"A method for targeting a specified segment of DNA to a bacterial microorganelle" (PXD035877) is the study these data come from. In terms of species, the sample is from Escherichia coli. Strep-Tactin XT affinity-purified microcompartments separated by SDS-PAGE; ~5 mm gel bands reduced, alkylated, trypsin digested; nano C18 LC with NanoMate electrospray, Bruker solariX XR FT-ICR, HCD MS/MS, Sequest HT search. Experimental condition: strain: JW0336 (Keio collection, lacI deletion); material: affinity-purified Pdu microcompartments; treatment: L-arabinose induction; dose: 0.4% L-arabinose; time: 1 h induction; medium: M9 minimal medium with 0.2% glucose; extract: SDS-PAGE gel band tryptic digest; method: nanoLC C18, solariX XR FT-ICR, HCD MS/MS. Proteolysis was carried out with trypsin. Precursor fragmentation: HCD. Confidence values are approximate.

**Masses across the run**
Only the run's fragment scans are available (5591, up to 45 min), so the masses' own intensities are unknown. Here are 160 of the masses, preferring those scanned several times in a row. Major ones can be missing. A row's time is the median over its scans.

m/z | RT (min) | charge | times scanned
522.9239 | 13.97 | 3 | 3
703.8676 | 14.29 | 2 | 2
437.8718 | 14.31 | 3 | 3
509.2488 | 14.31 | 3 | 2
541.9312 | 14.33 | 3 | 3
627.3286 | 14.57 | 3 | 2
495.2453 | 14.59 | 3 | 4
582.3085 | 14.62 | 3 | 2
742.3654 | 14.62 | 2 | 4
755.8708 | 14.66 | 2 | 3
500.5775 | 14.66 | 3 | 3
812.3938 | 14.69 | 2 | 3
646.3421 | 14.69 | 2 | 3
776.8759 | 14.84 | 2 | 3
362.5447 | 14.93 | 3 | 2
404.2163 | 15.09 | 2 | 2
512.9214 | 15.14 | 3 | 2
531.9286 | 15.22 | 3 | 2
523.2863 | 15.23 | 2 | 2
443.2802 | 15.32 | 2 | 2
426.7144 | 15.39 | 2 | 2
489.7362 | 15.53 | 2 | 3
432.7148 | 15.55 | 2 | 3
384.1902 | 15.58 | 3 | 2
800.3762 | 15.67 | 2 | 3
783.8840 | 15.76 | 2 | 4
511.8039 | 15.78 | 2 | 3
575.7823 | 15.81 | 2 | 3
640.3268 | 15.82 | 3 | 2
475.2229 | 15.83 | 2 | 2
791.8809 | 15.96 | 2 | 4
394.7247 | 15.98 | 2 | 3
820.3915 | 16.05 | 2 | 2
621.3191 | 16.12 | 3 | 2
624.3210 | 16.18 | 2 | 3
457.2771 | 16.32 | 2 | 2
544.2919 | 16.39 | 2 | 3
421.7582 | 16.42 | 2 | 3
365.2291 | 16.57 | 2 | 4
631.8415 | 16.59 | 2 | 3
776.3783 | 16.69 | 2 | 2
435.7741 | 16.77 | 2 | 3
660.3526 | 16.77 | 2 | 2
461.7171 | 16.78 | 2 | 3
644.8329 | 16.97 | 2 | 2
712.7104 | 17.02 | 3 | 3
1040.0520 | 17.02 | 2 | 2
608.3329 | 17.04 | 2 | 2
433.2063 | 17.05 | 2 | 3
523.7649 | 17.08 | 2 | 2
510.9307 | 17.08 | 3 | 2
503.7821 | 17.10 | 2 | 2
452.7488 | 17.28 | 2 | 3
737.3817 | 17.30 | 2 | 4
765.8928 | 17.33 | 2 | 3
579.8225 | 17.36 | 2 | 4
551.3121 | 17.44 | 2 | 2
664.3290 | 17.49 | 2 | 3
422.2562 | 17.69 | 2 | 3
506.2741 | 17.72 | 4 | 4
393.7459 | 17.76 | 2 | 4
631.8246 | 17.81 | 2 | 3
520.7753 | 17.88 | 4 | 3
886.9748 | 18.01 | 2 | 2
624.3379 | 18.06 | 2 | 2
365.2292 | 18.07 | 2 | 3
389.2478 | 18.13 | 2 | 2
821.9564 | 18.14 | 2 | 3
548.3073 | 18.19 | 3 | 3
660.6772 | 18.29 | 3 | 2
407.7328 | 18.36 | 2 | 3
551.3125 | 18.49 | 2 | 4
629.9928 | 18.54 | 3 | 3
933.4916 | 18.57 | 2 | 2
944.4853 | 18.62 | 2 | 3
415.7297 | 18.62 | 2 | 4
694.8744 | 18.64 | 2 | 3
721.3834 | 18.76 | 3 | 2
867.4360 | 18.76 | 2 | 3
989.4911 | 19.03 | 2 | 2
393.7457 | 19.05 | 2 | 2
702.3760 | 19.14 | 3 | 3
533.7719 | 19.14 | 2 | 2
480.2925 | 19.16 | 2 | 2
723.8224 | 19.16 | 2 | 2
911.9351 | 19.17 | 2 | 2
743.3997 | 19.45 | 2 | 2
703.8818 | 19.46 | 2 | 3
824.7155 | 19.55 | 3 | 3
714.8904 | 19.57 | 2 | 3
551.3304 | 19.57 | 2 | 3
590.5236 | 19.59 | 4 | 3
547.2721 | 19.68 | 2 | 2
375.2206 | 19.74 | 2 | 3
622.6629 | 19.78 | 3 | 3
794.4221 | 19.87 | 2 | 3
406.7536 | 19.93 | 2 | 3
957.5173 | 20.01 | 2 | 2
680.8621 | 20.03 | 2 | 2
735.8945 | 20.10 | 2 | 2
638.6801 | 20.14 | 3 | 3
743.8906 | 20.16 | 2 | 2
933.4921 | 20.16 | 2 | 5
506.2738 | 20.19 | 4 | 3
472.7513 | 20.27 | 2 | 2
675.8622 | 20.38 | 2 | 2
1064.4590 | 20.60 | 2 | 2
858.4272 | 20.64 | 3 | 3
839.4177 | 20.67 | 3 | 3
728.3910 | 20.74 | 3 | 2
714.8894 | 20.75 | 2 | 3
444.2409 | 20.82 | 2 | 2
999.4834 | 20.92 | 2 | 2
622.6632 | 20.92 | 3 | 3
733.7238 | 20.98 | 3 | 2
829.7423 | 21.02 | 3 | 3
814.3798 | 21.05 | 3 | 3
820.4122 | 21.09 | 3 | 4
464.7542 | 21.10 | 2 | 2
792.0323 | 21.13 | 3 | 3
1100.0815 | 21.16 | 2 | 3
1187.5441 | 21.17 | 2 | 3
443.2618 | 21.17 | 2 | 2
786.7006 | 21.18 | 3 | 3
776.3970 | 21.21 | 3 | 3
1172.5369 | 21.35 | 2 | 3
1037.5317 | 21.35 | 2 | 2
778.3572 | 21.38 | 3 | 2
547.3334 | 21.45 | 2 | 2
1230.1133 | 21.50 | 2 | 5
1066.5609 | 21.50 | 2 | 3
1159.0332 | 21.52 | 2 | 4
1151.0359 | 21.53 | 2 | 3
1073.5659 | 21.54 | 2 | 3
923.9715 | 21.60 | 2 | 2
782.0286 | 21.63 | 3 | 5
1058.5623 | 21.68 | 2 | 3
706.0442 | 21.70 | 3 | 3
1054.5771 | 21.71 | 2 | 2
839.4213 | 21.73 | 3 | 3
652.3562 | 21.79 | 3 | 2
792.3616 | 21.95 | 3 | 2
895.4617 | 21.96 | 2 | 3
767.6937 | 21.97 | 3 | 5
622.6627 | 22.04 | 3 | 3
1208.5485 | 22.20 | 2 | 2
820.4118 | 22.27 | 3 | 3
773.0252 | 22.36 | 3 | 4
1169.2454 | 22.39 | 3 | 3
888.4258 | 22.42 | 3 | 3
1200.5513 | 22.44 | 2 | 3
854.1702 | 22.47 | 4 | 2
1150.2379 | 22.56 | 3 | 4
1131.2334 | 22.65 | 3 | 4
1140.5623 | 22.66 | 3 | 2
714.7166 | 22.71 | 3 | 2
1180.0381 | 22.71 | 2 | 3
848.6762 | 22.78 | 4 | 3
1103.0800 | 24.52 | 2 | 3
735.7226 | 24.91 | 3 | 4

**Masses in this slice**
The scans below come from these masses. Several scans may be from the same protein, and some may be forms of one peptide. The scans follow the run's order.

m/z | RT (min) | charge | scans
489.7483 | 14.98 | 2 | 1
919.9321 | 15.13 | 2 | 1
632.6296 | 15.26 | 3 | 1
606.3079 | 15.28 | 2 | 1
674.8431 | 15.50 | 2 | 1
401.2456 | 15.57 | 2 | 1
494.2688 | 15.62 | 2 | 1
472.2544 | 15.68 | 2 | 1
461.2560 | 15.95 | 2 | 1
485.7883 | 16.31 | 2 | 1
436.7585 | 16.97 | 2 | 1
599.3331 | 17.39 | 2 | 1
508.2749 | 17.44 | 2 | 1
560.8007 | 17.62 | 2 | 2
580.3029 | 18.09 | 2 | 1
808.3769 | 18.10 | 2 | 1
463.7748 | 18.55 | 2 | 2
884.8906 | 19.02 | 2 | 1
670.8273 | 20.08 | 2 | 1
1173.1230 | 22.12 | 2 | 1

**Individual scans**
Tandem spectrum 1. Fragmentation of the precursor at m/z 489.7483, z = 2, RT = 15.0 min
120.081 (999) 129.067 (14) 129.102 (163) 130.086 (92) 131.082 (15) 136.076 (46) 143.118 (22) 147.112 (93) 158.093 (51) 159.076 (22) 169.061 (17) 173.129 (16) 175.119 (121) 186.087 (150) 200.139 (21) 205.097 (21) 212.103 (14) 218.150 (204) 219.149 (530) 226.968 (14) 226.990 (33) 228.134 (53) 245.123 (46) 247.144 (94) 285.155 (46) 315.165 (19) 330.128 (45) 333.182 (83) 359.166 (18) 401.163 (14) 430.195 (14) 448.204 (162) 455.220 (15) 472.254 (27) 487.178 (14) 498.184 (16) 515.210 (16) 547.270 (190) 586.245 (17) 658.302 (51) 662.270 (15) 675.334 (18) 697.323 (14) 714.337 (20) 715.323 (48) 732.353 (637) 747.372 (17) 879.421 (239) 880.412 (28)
Fragment matches: 147.112: y1 | 218.150: y2 | 333.182: y3 | 448.204: y4 | 547.270: y5 | 675.334: y6 | 732.353: y7 | 879.421: y8 | 247.144: b2 | 129.102: y1-18 | 130.086: y1-17 | 200.139: y2-18 | 315.165: y3-18 | 430.195: y4-18 | 658.302: y6-17 | 714.337: y7-18 | 715.323: y7-17 | 219.149: a2 | 158.093: internal GQ-28 | 186.087: internal GQ | 205.097: internal FG | 228.134: internal QV | 285.155: internal GQV | 330.128: internal VDD | 120.081: F immonium
First choice: VFGQVDDAK - near certain
Protein: Ribosomal large subunit pseudouridine synthase B (rluB, Q8X4Q8)

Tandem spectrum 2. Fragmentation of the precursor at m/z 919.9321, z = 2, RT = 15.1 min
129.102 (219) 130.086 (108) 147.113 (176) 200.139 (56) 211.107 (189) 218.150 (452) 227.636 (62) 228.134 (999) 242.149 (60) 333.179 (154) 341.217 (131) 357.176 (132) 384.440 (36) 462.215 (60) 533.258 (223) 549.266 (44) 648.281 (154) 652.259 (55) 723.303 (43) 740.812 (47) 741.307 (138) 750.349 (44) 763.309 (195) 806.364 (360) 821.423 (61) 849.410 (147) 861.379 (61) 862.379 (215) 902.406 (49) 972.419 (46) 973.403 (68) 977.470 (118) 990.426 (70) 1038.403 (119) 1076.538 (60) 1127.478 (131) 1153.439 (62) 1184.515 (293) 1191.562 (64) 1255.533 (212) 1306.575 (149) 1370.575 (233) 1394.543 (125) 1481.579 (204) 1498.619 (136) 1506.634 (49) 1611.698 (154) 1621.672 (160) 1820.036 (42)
Fragment matches: 147.113: y1 | 218.150: y2 | 333.179: y3 | 462.215: y4 | 533.258: y5 | 648.281: y6 | 763.309: y7 | 862.379: y8 | 990.426: y9 | 1127.478: y10 | 1184.515: y11 | 1255.533: y12 | 1370.575: y13 | 1498.619: y14 | 1611.698: y15 | 806.364: y15^2+ | 228.134: b2 | 341.217: b3 | 849.410: b8 | 977.470: b9 | 1076.538: b10 | 1191.562: b11 | 129.102: y1-18 | 130.086: y1-17 | 972.419: y9-18 | 973.403: y9-17 | 740.812: y14-18^2+ | 741.307: y14-17^2+ | 861.379: y16-18^2+ | 211.107: b2-17 | 200.139: a2 | 821.423: a8 | 242.149: internal QI | 357.176: internal IQD
First choice: VQIQDAGHQVDDAEDAK - near certain
Protein: Transcriptional regulatory protein PhoP (phoP, Q8X738)

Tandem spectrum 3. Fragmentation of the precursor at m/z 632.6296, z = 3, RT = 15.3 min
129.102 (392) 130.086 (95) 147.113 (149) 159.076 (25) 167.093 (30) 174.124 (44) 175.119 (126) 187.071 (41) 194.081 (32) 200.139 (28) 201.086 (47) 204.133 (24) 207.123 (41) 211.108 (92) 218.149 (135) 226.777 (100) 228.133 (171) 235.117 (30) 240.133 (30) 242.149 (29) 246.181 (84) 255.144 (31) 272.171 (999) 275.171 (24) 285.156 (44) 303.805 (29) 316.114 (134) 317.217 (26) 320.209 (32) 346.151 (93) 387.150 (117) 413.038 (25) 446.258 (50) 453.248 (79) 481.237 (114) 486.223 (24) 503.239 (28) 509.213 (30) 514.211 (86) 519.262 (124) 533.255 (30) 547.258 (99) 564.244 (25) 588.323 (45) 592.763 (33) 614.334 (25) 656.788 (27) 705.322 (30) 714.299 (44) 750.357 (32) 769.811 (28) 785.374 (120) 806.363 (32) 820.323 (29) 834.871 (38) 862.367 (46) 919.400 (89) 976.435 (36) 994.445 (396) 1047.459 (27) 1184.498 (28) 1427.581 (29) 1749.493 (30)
Fragment matches: 147.113: y1 | 218.149: y2 | 167.093: y3^2+ | 533.255: y5 | 820.323: y7 | 919.400: y8 | 1047.459: y9 | 1184.498: y10 | 592.763: y10^2+ | 656.788: y12^2+ | 1427.581: y13 | 714.299: y13^2+ | 834.871: y15^2+ | 228.133: b2 | 129.102: y1-18 | 130.086: y1-17 | 769.811: y14-17^2+ | 211.108: b2-17 | 200.139: a2 | 316.114: internal DAE | 387.150: internal VD[Carbamidomethyl]D
First choice: VQIQDAGHQVD[Carbamidomethyl]DAEDAK - long shot; or VQIQDAGHQVDD[Carbamidomethyl]AEDAK - long shot
The fragments leave the site open.
Protein: Transcriptional regulatory protein PhoP (phoP, Q8X738), if the peptide is right

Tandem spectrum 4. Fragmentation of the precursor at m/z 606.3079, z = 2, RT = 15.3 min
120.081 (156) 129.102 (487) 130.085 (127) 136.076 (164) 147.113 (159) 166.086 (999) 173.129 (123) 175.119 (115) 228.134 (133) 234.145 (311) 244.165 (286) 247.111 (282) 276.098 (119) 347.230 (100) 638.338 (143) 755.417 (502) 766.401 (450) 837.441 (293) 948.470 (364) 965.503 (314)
Fragment matches: 147.113: y1 | 234.145: y2 | 347.230: y3 | 638.338: y6 | 766.401: y8 | 837.441: y9 | 965.503: y10 | 247.111: b2 | 129.102: y1-18 | 130.085: y1-17 | 948.470: y10-17 | 136.076: Y immonium
First choice: VM[Oxidation]QAGAAGYLSK - near certain
Protein: Response regulator UvrY (uvrY, P66798)

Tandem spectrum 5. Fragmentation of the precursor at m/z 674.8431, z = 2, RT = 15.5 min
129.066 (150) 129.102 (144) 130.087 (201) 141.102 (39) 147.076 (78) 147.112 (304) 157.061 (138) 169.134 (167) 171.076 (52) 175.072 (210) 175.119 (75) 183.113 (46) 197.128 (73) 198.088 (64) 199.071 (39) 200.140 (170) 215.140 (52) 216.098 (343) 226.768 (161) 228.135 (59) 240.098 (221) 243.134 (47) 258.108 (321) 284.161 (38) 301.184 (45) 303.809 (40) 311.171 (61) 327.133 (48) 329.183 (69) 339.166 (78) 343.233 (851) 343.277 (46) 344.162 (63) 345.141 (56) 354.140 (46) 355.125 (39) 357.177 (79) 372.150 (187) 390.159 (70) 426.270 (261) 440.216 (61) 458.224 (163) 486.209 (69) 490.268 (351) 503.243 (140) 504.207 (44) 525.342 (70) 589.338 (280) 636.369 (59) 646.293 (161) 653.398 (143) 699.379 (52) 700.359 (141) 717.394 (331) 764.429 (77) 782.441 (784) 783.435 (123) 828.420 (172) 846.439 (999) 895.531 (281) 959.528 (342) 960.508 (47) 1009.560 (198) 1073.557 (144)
Fragment matches: 147.112: y1 | 343.233: y3 | 490.268: y4 | 589.338: y5 | 717.394: y6 | 846.439: y7 | 959.528: y8 | 1073.557: y9 | 175.072: b2 | 390.159: b4 | 503.243: b5 | 129.102: y1-18 | 130.087: y1-17 | 426.270: y4-64 | 653.398: y6-64 | 700.359: y6-17 | 782.441: y7-64 | 828.420: y7-18 | 1009.560: y9-64 | 157.061: b2-18 | 258.108: b3-18 | 372.150: b4-18 | 147.076: a2 | 169.134: internal PV-28 | 197.128: internal PV | 198.088: internal TN-18 | 200.140: internal NI-28 | 215.140: internal IE-28 | 216.098: internal TN | 228.135: internal NI | 243.134: internal IE | 311.171: internal TNI-18 | 329.183: internal TNI | 339.166: internal NIE-18 | 344.162: internal VM[Oxidation]P | 357.177: internal NIE | 458.224: internal TNIE | 504.207: internal EQVM[Oxidation]
First choice: SSTNIEQVM[Oxidation]PVK - near certain
Protein: Chromosome partition protein MukE (mukE, P22524)

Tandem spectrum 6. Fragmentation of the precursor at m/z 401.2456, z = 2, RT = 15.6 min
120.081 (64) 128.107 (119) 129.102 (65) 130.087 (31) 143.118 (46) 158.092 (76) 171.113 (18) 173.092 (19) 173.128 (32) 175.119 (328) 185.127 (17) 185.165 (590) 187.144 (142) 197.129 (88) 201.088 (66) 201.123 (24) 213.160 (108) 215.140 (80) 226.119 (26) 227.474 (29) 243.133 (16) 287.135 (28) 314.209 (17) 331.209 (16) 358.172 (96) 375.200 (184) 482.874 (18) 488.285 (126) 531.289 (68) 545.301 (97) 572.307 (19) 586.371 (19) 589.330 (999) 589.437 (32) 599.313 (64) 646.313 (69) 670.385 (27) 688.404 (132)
Fragment matches: 175.119: y1 | 375.200: y3 | 488.285: y4 | 589.330: y5 | 688.404: y6 | 213.160: b2 | 314.209: b3 | 158.092: y1-17 | 287.135: y2-17 | 358.172: y3-17 | 572.307: y5-17 | 670.385: y6-18 | 185.165: a2 | 173.092: internal AE-28 | 173.128: internal VT-28 | 185.127: internal LA | 187.144: internal TL-28 | 197.129: internal TL-18 | 201.088: internal AE | 201.123: internal VT | 215.140: internal TL
First choice: LVTLAER - near certain
Protein: Mlc titration factor A (mtfA, Q8X8V8)

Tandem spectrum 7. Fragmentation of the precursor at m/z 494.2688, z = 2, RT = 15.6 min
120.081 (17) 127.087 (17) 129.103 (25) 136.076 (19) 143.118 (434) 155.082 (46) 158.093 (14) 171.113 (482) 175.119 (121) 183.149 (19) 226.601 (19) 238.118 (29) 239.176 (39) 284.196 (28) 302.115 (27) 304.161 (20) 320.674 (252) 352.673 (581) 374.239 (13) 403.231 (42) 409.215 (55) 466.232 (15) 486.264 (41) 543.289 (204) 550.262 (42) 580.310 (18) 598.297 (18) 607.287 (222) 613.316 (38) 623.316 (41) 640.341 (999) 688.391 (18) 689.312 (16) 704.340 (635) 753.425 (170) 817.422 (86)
Fragment matches: 175.119: y1 | 304.161: y2 | 403.231: y3 | 550.262: y4 | 607.287: y5 | 704.340: y6 | 352.673: y6^2+ | 817.422: y7 | 409.215: y7^2+ | 171.113: b2 | 284.196: b3 | 158.093: y1-17 | 486.264: y4-64 | 543.289: y5-64 | 640.341: y6-64 | 320.674: y6-64^2+ | 753.425: y7-64 | 143.118: a2 | 127.087: internal PG-28 | 155.082: internal PG | 302.115: internal PGM[Oxidation]
First choice: AVLPGM[Oxidation]VER - near certain
Protein: NADP-dependent 3-hydroxy acid dehydrogenase YdfG (ydfG, P39831)

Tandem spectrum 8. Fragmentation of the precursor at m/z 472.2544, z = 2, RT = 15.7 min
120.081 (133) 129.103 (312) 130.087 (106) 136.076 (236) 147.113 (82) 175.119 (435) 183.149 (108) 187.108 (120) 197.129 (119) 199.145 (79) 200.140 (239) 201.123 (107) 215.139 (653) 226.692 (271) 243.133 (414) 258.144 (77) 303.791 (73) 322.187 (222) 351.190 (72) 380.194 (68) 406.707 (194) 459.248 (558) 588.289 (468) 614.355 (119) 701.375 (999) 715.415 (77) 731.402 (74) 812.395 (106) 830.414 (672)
Fragment matches: 175.119: y1 | 322.187: y2 | 459.248: y3 | 588.289: y4 | 701.375: y5 | 351.190: y5^2+ | 830.414: y6 | 243.133: b2 | 406.707: y6-18^2+ | 215.139: a2 | 380.194: internal IEH | 120.081: F immonium
First choice: IEIEHFR - near certain
Protein: Inorganic triphosphatase (ygiF, P30871)

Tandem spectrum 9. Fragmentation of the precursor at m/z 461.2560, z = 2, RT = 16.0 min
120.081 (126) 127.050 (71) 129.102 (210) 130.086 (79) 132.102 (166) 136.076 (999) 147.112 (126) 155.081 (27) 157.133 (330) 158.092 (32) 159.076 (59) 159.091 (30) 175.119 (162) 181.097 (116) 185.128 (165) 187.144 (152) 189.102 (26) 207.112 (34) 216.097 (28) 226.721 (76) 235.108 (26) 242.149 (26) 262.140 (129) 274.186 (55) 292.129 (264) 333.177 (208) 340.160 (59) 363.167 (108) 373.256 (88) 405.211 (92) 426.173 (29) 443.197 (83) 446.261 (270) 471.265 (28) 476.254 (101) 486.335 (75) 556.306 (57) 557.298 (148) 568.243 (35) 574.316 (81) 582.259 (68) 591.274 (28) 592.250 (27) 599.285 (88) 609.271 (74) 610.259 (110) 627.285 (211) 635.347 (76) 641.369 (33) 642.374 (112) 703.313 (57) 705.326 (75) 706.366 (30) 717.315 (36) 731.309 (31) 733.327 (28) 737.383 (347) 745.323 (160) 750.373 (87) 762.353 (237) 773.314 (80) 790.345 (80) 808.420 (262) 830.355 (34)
Fragment matches: 147.112: y1 | 262.140: y2 | 333.177: y3 | 446.261: y4 | 574.316: y5 | 737.383: y6 | 808.420: y7 | 185.128: b2 | 476.254: b4 | 129.102: y1-18 | 130.086: y1-17 | 556.306: y5-18 | 557.298: y5-17 | 157.133: a2 | 207.112: internal AY-28 | 235.108: internal AY | 242.149: internal QL | 292.129: internal YQ | 363.167: internal AYQ | 405.211: internal YQL | 136.076: Y immonium
First choice: LAYQLADK - near certain
Protein: Bifunctional protein PutA (putA, P09546)

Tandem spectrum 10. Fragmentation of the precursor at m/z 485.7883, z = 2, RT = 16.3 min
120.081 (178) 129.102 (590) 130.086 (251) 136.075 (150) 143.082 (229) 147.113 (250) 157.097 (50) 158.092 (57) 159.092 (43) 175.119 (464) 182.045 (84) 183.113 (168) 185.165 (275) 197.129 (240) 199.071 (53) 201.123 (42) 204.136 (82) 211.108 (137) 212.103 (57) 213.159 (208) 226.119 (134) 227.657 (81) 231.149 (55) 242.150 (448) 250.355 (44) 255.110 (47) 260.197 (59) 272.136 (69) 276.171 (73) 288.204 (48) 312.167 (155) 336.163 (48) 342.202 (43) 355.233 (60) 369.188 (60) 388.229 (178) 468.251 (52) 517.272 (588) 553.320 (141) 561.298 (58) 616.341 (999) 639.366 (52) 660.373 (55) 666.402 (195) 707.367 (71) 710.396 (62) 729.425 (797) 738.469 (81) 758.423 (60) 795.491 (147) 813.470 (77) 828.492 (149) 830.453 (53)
Fragment matches: 175.119: y1 | 388.229: y3 | 517.272: y4 | 616.341: y5 | 729.425: y6 | 828.492: y7 | 143.082: b2 | 242.150: b3 | 355.233: b4 | 158.092: y1-17 | 272.136: y2-17 | 185.165: internal VL-28 | 213.159: internal VL | 342.202: internal LVE
First choice: AAVLVEVNR - near certain
Protein: Dipeptide transport system permease protein DppC (dppC, P0AEG3)

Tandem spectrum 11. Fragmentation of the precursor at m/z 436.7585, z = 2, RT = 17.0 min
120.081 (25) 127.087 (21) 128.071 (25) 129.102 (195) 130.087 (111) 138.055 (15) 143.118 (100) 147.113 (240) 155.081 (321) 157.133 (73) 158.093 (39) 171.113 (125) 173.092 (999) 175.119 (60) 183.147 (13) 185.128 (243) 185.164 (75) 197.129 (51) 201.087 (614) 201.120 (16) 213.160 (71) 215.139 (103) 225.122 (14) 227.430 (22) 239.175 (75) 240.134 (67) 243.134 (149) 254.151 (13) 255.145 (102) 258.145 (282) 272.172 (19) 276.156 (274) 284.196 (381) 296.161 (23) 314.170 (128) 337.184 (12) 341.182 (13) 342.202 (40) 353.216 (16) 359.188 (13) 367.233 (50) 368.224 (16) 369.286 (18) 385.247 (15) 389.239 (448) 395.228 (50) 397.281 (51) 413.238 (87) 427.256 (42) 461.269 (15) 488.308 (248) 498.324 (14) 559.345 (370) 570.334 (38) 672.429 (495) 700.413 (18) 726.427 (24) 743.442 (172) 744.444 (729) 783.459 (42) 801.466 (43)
Fragment matches: 147.113: y1 | 276.156: y2 | 389.239: y3 | 488.308: y4 | 559.345: y5 | 672.429: y6 | 801.466: y7 | 201.087: b2 | 314.170: b3 | 129.102: y1-18 | 130.087: y1-17 | 258.145: y2-18 | 783.459: y7-18 | 296.161: b3-18 | 173.092: a2 | 143.118: internal AV-28 | 157.133: internal LA-28 | 171.113: internal AV | 185.128: internal LA | 185.164: internal VL-28 | 213.160: internal VL | 215.139: internal EL-28 | 225.122: internal EL-18 | 243.134: internal EL | 284.196: internal LAV | 342.202: internal VLE | 397.281: internal LAVL | 413.238: internal ELAV
First choice: AELAVLEK - near certain
Protein: Ribosome-binding ATPase YchF (ychF, P0ABU3)

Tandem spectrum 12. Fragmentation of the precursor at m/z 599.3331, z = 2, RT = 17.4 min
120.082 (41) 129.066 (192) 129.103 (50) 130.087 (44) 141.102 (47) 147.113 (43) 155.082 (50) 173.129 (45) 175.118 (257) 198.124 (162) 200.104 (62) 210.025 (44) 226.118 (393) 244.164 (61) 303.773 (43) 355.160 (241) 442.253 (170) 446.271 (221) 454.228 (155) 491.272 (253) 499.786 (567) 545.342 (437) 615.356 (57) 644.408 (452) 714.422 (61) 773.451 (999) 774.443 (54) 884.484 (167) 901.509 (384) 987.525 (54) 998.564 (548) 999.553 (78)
Fragment matches: 175.118: y1 | 446.271: y4 | 545.342: y5 | 644.408: y6 | 773.451: y7 | 901.509: y8 | 998.564: y9 | 499.786: y9^2+ | 129.066: b2 | 200.104: b3 | 884.484: y8-17 | 442.253: y8-18^2+ | 491.272: y9-17^2+ | 198.124: internal PQ-28 | 226.118: internal PQ | 355.160: internal PQE | 454.228: internal PQEV
First choice: GAAPQEVVSAIR - near certain
Protein: Response regulator UvrY (uvrY, P66798)

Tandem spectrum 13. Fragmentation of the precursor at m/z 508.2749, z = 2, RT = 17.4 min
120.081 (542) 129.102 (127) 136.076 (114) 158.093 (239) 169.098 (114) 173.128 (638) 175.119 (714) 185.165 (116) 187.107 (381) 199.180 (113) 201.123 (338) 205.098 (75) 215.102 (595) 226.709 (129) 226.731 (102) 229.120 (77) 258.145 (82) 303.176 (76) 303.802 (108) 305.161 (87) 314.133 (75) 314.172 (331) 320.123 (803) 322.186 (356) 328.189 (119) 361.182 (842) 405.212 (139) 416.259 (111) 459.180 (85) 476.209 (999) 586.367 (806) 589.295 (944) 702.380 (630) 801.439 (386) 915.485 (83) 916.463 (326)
Fragment matches: 175.119: y1 | 361.182: y3 | 476.209: y4 | 589.295: y5 | 702.380: y6 | 801.439: y7 | 916.463: y8 | 215.102: b2 | 314.172: b3 | 158.093: y1-17 | 459.180: y4-17 | 187.107: a2 | 201.123: internal IN[Deamidated]-28 | 229.120: internal IN[Deamidated] | 328.189: internal DVL
First choice: VDVLIN[Deamidated]GER - near certain
Protein: Elongation factor 4 (lepA, P60787)

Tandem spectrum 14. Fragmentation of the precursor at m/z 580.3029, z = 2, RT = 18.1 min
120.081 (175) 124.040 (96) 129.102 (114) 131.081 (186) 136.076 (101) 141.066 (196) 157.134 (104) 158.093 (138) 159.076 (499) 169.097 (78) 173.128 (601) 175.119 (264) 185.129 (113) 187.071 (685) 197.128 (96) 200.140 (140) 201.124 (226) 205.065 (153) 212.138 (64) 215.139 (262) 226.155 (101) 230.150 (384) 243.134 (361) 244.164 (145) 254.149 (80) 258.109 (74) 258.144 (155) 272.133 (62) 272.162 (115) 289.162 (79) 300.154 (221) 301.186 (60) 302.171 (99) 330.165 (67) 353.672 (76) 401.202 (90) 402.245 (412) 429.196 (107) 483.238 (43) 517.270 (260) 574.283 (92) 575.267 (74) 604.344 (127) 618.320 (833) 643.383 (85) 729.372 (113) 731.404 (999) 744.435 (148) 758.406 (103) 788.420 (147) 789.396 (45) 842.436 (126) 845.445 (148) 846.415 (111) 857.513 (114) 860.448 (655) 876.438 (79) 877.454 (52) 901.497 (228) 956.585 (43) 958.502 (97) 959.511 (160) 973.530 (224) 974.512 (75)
Fragment matches: 175.119: y1 | 289.162: y2 | 402.245: y3 | 517.270: y4 | 618.320: y5 | 731.404: y6 | 860.448: y7 | 973.530: y8 | 187.071: b2 | 300.154: b3 | 429.196: b4 | 158.093: y1-17 | 272.133: y2-17 | 842.436: y7-18 | 159.076: a2 | 272.162: a3 | 401.202: a4 | 197.128: internal IT-18 | 215.139: internal IT | 243.134: internal EL | 330.165: internal ITD
First choice: GELEITDINR - near certain
Protein: Glucose-1-phosphate thymidylyltransferase 1 (rfbA, P37744)

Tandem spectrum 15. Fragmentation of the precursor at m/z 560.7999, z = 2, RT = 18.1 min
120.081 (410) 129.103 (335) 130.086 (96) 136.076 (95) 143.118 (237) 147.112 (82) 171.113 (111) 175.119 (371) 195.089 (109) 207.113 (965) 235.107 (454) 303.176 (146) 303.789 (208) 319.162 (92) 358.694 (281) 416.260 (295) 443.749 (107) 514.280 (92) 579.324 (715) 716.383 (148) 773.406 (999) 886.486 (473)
Fragment matches: 175.119: y1 | 303.176: y3 | 416.260: y4 | 579.324: y5 | 716.383: y6 | 358.694: y6^2+ | 773.406: y7 | 886.486: y8 | 443.749: y8^2+ | 235.107: b2 | 207.113: a2 | 143.118: internal LG-28 | 171.113: internal LG | 195.089: internal GH | 120.081: F immonium | 136.076: Y immonium
First choice: SFLGHYLGAR - near certain
Protein: Serine transporter SdaC (sdaC, P0AAD7)

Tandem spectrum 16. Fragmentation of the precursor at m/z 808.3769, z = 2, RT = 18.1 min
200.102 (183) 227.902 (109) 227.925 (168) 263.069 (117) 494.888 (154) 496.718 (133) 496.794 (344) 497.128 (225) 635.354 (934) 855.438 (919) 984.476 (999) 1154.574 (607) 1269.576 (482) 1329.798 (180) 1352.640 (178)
Fragment matches: 635.354: y5 | 855.438: y7 | 984.476: y8 | 1154.574: y10 | 200.102: b2 | 1352.640: y12-64 | 263.069: internal M[Oxidation]D
First choice: AQM[Oxidation]DGLEGYPVYTR - very likely
Protein: Bifunctional protein PutA (putA, P09546)

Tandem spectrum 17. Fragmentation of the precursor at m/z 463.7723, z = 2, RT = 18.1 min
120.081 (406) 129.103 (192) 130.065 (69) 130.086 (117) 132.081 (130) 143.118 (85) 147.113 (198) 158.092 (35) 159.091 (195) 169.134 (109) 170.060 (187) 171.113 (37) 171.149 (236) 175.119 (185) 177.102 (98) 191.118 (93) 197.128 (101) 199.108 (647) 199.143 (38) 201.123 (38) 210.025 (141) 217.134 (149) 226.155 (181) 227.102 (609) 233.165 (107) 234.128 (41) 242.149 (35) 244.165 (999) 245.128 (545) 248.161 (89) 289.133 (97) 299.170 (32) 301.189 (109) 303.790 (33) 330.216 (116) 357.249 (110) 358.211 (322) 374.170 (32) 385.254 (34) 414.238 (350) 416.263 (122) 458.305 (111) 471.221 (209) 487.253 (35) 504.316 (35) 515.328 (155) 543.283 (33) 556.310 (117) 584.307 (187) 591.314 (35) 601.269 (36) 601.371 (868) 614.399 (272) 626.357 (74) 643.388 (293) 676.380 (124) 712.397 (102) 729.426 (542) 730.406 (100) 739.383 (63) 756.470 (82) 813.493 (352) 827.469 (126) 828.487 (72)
Fragment matches: 147.113: y1 | 244.165: y2 | 357.249: y3 | 504.316: y4 | 601.371: y5 | 301.189: y5^2+ | 730.406: y6 | 827.469: y7 | 414.238: y7^2+ | 197.128: b2 | 129.103: y1-18 | 130.086: y1-17 | 226.155: y2-18 | 712.397: y6-18 | 169.134: a2 | 358.211: internal PFI | 374.170: internal EPF | 471.221: internal PEPF | 487.253: internal EPFI | 584.307: internal PEPFI | 120.081: F immonium
First choice: VPEPFIPK - near certain
Protein: Tryptophan--tRNA ligase (trpS, P00954)
Further peaks fit a co-eluting peptide: VVDGVGILR/2 at m/z 464.29, with 175.119: y1 | 199.143: b2 | 458.305: y4 | 614.399: y6 | 729.426: y7 | 828.487: y8

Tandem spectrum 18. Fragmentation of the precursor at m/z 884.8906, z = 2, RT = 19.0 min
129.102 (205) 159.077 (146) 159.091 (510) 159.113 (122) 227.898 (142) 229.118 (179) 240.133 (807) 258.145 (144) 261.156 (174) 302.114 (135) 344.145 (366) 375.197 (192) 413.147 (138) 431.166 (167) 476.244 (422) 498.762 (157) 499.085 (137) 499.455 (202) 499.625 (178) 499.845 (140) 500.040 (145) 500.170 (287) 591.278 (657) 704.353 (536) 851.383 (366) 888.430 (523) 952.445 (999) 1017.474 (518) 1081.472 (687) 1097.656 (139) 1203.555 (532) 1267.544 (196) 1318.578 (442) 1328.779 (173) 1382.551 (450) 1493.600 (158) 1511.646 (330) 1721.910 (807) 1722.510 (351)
Fragment matches: 261.156: y2 | 375.197: y3 | 476.244: y4 | 591.278: y5 | 704.353: y6 | 851.383: y7 | 952.445: y8 | 1081.472: y9 | 1267.544: y10 | 1511.646: y12 | 159.077: b2 | 258.145: b3 | 129.102: y1-18 | 1203.555: y10-64 | 1493.600: y12-18 | 240.133: b3-18 | 229.118: internal VE | 302.114: internal DW | 344.145: internal VED | 159.091: W immonium
First choice: ASVEDWETM[Oxidation]IDTNNK - near certain
Protein: NADP-dependent 3-hydroxy acid dehydrogenase YdfG (ydfG, P39831)

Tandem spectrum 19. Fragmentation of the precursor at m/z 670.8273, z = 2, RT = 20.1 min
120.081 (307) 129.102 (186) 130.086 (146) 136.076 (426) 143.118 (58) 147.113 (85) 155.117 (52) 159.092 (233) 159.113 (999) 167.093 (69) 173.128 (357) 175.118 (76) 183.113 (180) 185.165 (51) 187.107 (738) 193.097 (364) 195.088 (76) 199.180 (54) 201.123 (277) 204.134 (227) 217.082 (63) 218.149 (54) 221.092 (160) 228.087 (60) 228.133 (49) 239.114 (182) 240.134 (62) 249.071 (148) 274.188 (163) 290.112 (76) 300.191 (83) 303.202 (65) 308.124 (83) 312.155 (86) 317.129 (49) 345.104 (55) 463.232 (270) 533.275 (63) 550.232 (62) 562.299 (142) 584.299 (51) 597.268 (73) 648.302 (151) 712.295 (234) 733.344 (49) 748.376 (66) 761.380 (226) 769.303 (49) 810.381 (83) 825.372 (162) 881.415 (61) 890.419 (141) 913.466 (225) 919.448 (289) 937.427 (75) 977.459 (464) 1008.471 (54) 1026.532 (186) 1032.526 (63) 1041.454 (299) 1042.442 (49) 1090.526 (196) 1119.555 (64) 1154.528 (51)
Fragment matches: 147.113: y1 | 204.134: y2 | 303.202: y3 | 597.268: y5 | 712.295: y6 | 825.372: y7 | 1041.454: y9 | 1154.528: y10 | 187.107: b2 | 300.191: b3 | 129.102: y1-18 | 130.086: y1-17 | 533.275: y5-64 | 648.302: y6-64 | 761.380: y7-64 | 890.419: y8-64 | 977.459: y9-64 | 159.113: a2
First choice: SVLSELDM[Oxidation]M[Oxidation]VGK - near certain
Protein: Chromosome partition protein MukE (mukE, P22524)

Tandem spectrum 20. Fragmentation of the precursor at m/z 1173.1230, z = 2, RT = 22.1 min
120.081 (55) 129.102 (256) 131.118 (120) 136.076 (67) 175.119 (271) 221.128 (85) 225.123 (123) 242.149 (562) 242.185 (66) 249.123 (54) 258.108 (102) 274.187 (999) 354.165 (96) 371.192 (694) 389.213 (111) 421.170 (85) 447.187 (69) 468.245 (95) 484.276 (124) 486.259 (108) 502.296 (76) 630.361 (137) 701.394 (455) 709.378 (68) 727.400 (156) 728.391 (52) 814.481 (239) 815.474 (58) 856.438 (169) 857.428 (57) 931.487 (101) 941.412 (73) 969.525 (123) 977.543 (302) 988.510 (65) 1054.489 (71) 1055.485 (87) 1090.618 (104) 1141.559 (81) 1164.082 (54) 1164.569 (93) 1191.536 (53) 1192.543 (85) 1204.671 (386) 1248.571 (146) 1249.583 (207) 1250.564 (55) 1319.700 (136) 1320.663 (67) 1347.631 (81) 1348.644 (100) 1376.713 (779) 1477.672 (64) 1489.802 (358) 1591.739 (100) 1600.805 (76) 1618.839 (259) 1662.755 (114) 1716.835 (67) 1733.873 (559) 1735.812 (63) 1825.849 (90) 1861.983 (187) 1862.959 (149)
Fragment matches: 175.119: y1 | 274.187: y2 | 389.213: y3 | 502.296: y4 | 630.361: y5 | 701.394: y6 | 814.481: y7 | 977.543: y8 | 1090.618: y9 | 1204.671: y10 | 1319.700: y11 | 1376.713: y12 | 1489.802: y13 | 1618.839: y14 | 1733.873: y15 | 1861.983: y16 | 931.487: y16^2+ | 242.149: b2 | 371.192: b3 | 484.276: b4 | 727.400: b6 | 856.438: b7 | 969.525: b8 | 1141.559: b10 | 1716.835: y15-17 | 225.123: b2-17 | 354.165: b3-17 | 709.378: b6-18 | 242.185: internal LK | 258.108: internal QE | 486.259: internal ELKD | 136.076: Y immonium
First choice: LQELKDELGDNLYIAQLDVR - near certain
Protein: NADP-dependent 3-hydroxy acid dehydrogenase YdfG (ydfG, P39831)

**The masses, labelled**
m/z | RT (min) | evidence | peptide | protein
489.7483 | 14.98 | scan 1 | VFGQVDDAK | rluB
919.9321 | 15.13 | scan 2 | VQIQDAGHQVDDAEDAK | phoP
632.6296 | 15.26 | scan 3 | VQIQDAGHQVD[Carbamidomethyl]DAEDAK (only a guess) | phoP, if the peptide is right
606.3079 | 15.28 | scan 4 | VM[Oxidation]QAGAAGYLSK | uvrY
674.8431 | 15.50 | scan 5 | SSTNIEQVM[Oxidation]PVK | mukE
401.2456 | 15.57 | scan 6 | LVTLAER | mtfA
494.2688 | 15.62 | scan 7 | AVLPGM[Oxidation]VER | ydfG
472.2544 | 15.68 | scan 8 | IEIEHFR | ygiF
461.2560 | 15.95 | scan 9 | LAYQLADK | putA
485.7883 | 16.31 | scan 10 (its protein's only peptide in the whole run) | AAVLVEVNR | dppC (rests on one peptide)
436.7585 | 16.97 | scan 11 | AELAVLEK | ychF
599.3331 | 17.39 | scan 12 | GAAPQEVVSAIR | uvrY
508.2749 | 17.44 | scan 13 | VDVLIN[Deamidated]GER | lepA
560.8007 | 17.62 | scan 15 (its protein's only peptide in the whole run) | SFLGHYLGAR | sdaC (rests on one peptide)
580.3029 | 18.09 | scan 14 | GELEITDINR | rfbA
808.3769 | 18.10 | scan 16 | AQM[Oxidation]DGLEGYPVYTR | putA
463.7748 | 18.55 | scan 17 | VPEPFIPK | trpS
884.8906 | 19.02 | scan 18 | ASVEDWETM[Oxidation]IDTNNK | ydfG
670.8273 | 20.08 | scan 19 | SVLSELDM[Oxidation]M[Oxidation]VGK | mukE
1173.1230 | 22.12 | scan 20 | LQELKDELGDNLYIAQLDVR | ydfG

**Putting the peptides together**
- Scans 4 and 12: 2 peptides of Response regulator UvrY (uvrY, P66798). These scans cover residues 93-116 of its 218 residues.
- Scans 5 and 19: 2 peptides of Chromosome partition protein MukE (mukE, P22524). These scans cover residues 2-13 and 86-97 of its 234 residues.
- Scans 7, 18 and 20: 3 peptides of NADP-dependent 3-hydroxy acid dehydrogenase YdfG (ydfG, P39831). These scans cover residues 37-56, 94-108 and 116-124 of its 248 residues.
- Scans 9 and 16: 2 peptides of Bifunctional protein PutA (putA, P09546). These scans cover residues 127-134 and 445-458 of its 1320 residues.